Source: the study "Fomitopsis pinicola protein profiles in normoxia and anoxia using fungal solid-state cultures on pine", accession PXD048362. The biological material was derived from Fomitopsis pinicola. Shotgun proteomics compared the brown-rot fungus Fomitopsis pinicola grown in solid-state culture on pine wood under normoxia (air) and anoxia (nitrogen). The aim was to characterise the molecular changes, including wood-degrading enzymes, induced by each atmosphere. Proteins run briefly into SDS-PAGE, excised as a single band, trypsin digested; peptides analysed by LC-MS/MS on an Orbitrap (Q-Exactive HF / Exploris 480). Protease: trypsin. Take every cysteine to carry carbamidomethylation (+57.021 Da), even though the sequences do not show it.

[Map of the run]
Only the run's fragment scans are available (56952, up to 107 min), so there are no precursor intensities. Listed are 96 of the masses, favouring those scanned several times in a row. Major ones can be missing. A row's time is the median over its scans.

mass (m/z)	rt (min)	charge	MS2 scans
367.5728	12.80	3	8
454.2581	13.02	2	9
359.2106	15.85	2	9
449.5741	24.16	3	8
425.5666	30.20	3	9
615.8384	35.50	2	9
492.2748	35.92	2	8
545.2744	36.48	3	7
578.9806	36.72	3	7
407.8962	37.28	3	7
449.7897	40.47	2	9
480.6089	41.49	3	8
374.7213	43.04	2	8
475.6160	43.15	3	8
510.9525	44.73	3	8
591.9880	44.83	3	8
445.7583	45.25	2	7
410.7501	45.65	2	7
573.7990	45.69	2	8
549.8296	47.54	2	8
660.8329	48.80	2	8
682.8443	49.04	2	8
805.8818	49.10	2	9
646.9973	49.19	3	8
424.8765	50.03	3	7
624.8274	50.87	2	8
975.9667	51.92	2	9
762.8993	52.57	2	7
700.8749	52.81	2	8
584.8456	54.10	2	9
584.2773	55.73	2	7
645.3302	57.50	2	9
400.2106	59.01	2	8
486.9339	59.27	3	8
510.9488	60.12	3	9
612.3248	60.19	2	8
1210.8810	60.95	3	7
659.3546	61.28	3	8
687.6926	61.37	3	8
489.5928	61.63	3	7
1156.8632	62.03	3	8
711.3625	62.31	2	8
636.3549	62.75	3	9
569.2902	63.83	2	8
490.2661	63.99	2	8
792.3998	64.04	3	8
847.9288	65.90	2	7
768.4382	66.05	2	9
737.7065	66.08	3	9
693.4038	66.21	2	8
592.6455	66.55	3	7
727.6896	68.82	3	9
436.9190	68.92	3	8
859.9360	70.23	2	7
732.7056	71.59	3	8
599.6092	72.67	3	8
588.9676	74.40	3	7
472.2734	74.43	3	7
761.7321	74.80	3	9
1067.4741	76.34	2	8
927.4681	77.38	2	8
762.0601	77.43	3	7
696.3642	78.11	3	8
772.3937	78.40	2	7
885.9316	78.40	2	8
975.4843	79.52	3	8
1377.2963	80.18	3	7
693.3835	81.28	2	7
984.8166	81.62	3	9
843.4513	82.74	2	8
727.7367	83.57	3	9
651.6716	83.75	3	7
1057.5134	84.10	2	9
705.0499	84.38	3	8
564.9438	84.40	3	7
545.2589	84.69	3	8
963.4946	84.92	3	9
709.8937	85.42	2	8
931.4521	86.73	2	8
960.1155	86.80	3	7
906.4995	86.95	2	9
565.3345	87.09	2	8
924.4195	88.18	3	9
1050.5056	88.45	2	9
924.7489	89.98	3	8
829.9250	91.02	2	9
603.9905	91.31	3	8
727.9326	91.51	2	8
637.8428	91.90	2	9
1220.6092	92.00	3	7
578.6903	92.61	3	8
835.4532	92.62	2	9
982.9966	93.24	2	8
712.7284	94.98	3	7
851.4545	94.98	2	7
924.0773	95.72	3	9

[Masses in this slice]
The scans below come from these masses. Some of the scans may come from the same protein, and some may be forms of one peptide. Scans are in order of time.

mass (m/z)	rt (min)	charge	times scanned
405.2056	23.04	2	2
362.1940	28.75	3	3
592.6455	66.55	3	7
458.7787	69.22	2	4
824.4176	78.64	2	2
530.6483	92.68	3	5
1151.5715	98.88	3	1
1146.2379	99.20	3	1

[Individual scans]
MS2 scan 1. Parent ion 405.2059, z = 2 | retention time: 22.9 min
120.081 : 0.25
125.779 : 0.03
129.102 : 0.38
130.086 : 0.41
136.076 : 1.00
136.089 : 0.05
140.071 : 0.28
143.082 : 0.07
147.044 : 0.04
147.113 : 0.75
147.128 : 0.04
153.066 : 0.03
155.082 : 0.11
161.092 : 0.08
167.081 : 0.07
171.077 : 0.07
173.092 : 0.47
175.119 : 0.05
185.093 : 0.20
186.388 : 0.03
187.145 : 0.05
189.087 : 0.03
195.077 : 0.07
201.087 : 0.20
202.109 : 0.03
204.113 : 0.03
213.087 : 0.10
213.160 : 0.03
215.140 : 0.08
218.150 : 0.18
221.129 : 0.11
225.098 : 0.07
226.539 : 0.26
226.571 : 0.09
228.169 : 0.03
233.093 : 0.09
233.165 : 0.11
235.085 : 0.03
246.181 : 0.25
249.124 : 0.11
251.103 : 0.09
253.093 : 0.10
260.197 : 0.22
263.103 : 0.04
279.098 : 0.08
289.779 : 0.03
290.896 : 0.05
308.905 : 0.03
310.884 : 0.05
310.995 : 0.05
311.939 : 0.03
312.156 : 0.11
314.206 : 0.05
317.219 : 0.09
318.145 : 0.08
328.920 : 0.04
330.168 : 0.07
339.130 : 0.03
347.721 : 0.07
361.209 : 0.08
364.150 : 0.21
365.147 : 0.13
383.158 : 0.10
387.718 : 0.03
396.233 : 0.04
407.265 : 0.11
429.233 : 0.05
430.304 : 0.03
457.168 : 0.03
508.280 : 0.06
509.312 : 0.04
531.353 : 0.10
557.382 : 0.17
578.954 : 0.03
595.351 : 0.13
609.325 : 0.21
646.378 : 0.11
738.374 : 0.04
Leading candidate: AETFDVK [0.99]
Fragment matches:
F immonium: 120.081
y1-H2O: 129.102
y1-NH3: 130.086
y1: 147.113
a2: 173.092
b2: 201.087
y2-H2O: 228.169
y2: 246.181
y3: 361.209
int(TFD): 364.150
y4: 508.280
y5: 609.325
y6: 738.374

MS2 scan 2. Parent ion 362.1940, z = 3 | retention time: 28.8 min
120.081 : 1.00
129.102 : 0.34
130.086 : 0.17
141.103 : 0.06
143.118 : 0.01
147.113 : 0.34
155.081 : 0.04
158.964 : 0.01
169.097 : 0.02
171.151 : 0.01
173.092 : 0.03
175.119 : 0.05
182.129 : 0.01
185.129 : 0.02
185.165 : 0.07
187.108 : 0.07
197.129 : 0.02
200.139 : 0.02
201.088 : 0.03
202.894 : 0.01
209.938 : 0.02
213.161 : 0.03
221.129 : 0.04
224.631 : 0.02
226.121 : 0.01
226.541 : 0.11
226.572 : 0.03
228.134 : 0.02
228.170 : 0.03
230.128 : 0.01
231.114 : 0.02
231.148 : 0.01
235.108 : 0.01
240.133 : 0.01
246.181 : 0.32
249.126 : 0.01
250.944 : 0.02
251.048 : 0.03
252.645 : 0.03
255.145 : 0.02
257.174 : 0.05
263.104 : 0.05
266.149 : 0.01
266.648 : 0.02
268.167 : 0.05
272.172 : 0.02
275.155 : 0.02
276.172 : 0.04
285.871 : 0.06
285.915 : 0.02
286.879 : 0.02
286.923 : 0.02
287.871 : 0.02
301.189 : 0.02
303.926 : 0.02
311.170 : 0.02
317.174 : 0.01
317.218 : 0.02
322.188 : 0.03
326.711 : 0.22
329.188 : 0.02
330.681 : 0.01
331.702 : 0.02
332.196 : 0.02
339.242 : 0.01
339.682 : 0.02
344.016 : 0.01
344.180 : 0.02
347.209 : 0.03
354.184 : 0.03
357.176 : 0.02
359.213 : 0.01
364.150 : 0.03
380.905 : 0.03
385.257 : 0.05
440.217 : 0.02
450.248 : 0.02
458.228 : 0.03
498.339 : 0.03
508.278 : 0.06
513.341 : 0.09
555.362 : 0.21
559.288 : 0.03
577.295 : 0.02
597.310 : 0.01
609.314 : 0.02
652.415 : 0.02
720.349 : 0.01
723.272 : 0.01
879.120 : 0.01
Compared with scan 1, this peptide measures about 275.16 Da heavier. The peaks in common include that scan's y1, y2 and y4.
Leading candidate: FKAETFDVK [0.99]
Fragment matches:
F immonium: 120.081
y1-H2O: 129.102
y1-NH3: 130.086
y1: 147.113
int(AE-CO): 173.092
int(KA): 200.139
int(AE): 201.088
y2-H2O: 228.170
int(FD-CO): 235.108
y2: 246.181
int(FD): 263.104
b2: 276.172
y3-NH3: 344.180
b3: 347.209
int(TFD): 364.150
y4: 508.278
b5-H2O: 559.288
b5: 577.295
y6-H2O: 720.349

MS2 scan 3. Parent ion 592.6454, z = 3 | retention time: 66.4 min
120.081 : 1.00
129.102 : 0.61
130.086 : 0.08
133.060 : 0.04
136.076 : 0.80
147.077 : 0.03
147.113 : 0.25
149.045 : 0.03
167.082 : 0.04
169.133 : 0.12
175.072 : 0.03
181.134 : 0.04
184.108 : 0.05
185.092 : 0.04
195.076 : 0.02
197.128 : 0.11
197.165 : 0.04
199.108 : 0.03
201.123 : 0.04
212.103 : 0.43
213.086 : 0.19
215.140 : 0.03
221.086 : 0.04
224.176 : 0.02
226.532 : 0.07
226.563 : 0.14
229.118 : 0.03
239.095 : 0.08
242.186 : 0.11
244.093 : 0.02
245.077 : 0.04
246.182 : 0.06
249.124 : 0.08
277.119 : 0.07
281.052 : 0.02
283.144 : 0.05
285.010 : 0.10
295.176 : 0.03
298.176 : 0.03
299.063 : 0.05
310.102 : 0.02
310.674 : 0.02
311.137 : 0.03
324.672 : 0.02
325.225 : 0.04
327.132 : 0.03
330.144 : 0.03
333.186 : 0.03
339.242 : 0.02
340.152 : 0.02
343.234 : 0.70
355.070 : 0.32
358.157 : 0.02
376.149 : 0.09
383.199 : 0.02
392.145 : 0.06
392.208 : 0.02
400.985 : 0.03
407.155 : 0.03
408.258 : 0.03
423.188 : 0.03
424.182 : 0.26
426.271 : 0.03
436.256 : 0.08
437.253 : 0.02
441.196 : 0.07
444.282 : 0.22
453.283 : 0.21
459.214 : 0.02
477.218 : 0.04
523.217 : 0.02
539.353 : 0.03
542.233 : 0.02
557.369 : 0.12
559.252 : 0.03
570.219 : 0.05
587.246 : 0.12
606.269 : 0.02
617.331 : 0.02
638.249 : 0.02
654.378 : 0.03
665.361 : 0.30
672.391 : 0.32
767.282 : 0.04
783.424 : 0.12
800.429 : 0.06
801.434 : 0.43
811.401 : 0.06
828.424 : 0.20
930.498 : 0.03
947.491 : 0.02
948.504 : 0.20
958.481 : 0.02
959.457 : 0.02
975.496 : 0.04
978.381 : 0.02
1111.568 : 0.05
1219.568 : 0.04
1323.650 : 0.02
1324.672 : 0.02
Leading candidate: KIPNPDYFEDLTPVK [0.99]
Fragment matches:
F immonium: 120.081
y1-H2O: 129.102
y1-NH3: 130.086
Y immonium: 136.076
y1: 147.113
int(PV-CO): 169.133
int(PN-CO): 184.108
int(PD-CO): 185.092
int(PV): 197.128
int(TP): 199.108
int(DL-CO): 201.123
int(PN): 212.103
int(PD): 213.086
int(LT): 215.140
b2-H2O: 224.176
int(DL): 229.118
b2: 242.186
int(ED): 245.077
y2: 246.182
int(FE-CO): 249.124
int(FE): 277.119
int(YF-CO): 283.144
int(TPV): 298.176
int(YF): 311.137
b6-NH3 2+: 324.672
y3-H2O: 325.225
int(NPD): 327.132
b6 2+: 333.186
b3: 339.242
y3: 343.234
int(PDY): 376.149
int(FED): 392.145
int(PNPD): 424.182
y4-H2O: 426.271
b4-NH3: 436.256
y4: 444.282
b4: 453.283
int(PDYF): 523.217
y5-H2O: 539.353
y5: 557.369
int(PNPDY): 587.246
y6-H2O: 654.378
b6: 665.361
y6: 672.391
y7-H2O: 783.424
a7: 800.429
y7: 801.434
b7-NH3: 811.401
b7: 828.424
y8-H2O: 930.498
y8: 948.504
b8: 975.496
y9: 1111.568
b10: 1219.568
y11: 1323.650

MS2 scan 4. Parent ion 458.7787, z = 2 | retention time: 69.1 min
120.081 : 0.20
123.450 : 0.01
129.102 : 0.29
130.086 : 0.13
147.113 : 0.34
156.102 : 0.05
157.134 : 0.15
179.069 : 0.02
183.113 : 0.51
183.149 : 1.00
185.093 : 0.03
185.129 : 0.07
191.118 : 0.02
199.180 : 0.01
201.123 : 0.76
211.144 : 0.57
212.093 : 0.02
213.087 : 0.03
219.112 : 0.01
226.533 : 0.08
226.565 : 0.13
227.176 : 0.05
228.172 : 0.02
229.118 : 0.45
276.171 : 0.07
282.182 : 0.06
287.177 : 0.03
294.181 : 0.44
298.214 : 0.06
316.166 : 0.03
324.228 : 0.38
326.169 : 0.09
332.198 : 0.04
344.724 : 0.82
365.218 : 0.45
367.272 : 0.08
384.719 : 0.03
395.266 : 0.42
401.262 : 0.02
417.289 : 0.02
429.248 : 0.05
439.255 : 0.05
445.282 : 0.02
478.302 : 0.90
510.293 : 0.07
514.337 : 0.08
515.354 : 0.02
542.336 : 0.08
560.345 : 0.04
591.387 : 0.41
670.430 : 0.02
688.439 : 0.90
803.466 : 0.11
Leading candidate: LDPILAFK [0.99]
Fragment matches:
F immonium: 120.081
y1-H2O: 129.102
y1-NH3: 130.086
y1: 147.113
int(LA-CO): 157.134
int(PI-CO): 183.149
int(DP-CO): 185.093
int(LA): 185.129
int(AF-CO): 191.118
int(IL-CO): 199.180
a2: 201.123
int(PI): 211.144
int(DP): 213.087
int(AF): 219.112
int(IL): 227.176
b2: 229.118
y2-H2O: 276.171
y2: 294.181
int(ILA): 298.214
int(PIL): 324.228
b3: 326.169
int(LAF): 332.198
y6 2+: 344.724
y3: 365.218
int(PILA): 395.266
b4: 439.255
int(ILAF): 445.282
y4: 478.302
int(PILAF): 542.336
y5: 591.387
y6: 688.439
y7: 803.466

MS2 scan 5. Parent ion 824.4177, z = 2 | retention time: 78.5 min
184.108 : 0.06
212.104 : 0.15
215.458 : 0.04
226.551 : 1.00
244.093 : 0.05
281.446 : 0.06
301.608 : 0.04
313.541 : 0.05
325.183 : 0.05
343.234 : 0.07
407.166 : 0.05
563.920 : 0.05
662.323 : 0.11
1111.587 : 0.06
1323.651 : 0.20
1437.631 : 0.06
Compared with scan 3, the neutral mass is about 128.09 Da lighter. The peaks in common include that scan's y3, y9 and y11. Shifted by that mass: scan 3's b4 to 325.183 (b3 here).
Leading candidate: IPNPDYFEDLTPVK [0.60]
Fragment matches:
b3: 325.183
y3: 343.234
y11 2+: 662.323
y9: 1111.587
y11: 1323.651

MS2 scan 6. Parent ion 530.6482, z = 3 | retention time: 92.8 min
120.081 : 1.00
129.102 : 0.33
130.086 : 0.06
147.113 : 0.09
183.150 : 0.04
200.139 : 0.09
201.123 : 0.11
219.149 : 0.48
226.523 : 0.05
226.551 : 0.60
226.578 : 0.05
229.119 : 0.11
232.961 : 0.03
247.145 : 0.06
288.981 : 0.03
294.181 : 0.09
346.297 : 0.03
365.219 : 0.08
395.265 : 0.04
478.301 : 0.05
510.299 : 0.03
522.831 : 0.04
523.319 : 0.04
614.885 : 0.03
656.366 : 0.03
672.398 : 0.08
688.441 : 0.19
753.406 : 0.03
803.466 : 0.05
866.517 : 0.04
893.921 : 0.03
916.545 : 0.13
Relative to scan 4, the neutral mass is about 673.38 Da heavier. The peaks in common include that scan's y1, y2, y3, y4, y6 and y7.
Leading candidate: FVDLAKLDPILAFK [0.99]
Fragment matches:
F immonium: 120.081
y1-H2O: 129.102
y1-NH3: 130.086
y1: 147.113
int(AK): 200.139
int(DL-CO): 201.123
a2: 219.149
int(DL): 229.119
b2: 247.145
y2: 294.181
y3: 365.219
int(PILA): 395.265
y4: 478.301
y9 2+: 522.831
y11 2+: 614.885
b6-H2O: 656.366
y12 2+: 672.398
y6: 688.441
y7: 803.466
y8: 916.545

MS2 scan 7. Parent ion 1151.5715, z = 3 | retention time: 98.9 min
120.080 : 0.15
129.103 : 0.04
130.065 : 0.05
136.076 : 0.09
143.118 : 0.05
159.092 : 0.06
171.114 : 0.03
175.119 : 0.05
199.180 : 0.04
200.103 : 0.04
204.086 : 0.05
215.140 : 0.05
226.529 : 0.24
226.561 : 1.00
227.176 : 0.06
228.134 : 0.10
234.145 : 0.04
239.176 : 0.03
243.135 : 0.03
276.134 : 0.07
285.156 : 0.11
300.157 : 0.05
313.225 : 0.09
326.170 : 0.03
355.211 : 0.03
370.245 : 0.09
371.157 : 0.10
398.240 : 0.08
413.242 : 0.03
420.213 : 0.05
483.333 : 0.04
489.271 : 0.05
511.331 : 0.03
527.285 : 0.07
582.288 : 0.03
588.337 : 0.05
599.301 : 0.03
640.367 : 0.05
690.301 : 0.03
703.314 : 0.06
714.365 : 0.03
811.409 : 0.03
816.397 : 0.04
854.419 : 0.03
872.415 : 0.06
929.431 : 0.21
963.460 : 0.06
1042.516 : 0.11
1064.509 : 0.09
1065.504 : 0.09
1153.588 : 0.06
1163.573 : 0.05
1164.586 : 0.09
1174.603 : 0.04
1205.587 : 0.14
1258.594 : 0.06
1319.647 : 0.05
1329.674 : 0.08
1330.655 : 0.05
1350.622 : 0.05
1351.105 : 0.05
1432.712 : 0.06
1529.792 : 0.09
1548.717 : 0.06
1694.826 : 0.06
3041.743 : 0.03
Leading candidate: IGGIGIELWTM[+15.9949]TEDILFDNIYIGHSVEDASK [0.90]
Fragment matches:
F immonium: 120.080
y1-H2O: 129.103
Y immonium: 136.076
a2: 143.118
W immonium: 159.092
b2: 171.114
b3: 228.134
y2: 234.145
int(GGIG): 285.156
int(GIE): 300.157
a5: 370.245
b5: 398.240
int(IGIE): 413.242
y4: 420.213
a6: 483.333
int(DILF): 489.271
b6: 511.331
b7: 640.367
y8: 872.415
y9: 929.431
y10: 1042.516
y11: 1205.587
y23 2+: 1350.622
y13: 1432.712
y15: 1694.826

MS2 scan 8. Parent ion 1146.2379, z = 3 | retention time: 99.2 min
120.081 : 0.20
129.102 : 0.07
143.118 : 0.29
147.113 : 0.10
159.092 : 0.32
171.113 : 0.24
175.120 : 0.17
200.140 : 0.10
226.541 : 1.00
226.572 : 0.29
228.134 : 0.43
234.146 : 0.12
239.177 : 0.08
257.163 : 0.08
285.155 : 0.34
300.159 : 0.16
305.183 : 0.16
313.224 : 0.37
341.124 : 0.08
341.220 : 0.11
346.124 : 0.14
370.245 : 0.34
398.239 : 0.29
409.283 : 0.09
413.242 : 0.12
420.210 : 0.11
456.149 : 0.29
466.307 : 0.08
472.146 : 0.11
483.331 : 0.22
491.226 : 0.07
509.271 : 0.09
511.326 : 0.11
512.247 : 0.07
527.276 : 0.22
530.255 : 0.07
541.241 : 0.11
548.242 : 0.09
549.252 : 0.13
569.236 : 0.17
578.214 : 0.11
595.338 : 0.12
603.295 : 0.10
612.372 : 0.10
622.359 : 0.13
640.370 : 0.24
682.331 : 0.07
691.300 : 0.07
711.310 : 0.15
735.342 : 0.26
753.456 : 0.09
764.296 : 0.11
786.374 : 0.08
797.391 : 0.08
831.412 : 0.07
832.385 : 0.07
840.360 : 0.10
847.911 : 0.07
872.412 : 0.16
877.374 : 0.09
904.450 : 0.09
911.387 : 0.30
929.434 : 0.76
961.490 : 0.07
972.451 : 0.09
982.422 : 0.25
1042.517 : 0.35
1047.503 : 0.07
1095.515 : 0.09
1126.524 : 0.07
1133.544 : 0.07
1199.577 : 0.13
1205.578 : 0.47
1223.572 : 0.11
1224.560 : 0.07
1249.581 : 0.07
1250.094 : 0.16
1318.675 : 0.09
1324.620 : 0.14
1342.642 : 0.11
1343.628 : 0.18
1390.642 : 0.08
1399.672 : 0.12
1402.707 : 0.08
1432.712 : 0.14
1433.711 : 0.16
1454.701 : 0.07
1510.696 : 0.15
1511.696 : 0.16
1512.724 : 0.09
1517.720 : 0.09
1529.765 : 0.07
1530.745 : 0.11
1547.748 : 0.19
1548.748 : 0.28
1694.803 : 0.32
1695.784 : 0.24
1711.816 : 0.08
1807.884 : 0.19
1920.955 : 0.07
Compared with scan 7, the neutral mass is about 16.00 Da lighter. Shared peaks include that scan's y2, y4, y8, y9, y10, y11, y13 and y15. Shifted by that mass, divided by the ion's charge: that scan's y23 2+ to 1342.642.
Leading candidate: IGGIGIELWTMTEDILFDNIYIGHSVEDASK [0.99]
Fragment matches:
F immonium: 120.081
y1-H2O: 129.102
a2: 143.118
y1: 147.113
W immonium: 159.092
b2: 171.113
a3: 200.140
b3: 228.134
y2: 234.146
int(GGIG): 285.155
y3: 305.183
a4: 313.224
b4: 341.220
int(TED): 346.124
a5: 370.245
b5: 398.239
int(IGIE): 413.242
y4: 420.210
a6: 483.331
b6: 511.326
y5: 549.252
y11 2+: 603.295
a7: 612.372
b7-H2O: 622.359
b7: 640.370
y7: 735.342
b8: 753.456
y15 2+: 847.911
y8: 872.412
y16 2+: 904.450
y9: 929.434
y10: 1042.517
y20 2+: 1133.544
y11: 1205.578
y22 2+: 1249.581
y12: 1318.675
y23 2+: 1342.642
y24-NH3 2+: 1390.642
y13: 1432.712
y13 isotope: 1433.711
y25-H2O 2+: 1454.701
y14: 1547.748
y27 2+: 1548.748
y15: 1694.803
y16: 1807.884
y17: 1920.955
Likely co-fragmented peptide: WNGDIIGQGGPTNAQFASIWTQLAAEYGSNDR (3+, m/z 1146.54): y1 175.120, y4 491.226, y5 548.242, y6 711.310, y8 911.387, y9 982.422, y10 1095.515, y11 1223.572, y12 1324.620, y13 1510.696

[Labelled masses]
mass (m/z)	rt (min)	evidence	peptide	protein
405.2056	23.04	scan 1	AETFDVK	Calnexin (S8FQB4)
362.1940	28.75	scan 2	FKAETFDVK	Calnexin (S8FQB4)
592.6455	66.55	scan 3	KIPNPDYFEDLTPVK	Calnexin (S8FQB4)
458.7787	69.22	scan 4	LDPILAFK	Calnexin (S8FQB4)
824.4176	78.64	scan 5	IPNPDYFEDLTPVK (uncertain)	Calnexin (S8FQB4), if the peptide is right
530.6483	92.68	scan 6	FVDLAKLDPILAFK	Calnexin (S8FQB4)
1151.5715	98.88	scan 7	IGGIGIELWTM[+15.9949]TEDILFDNIYIGHSVEDASK	Calnexin (S8FQB4)
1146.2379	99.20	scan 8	IGGIGIELWTMTEDILFDNIYIGHSVEDASK	Calnexin (S8FQB4)

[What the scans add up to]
- Scans 1, 2, 3, 4, 6, 7 and 8: 6 peptides of Calnexin (FOMPIDRAFT_1040529, S8FQB4, Fomitopsis schrenkii). These scans cover residues 1343-1357, 1362-1401 and 1441-1454 of its 1528 residues. Scan 5 may belong here too.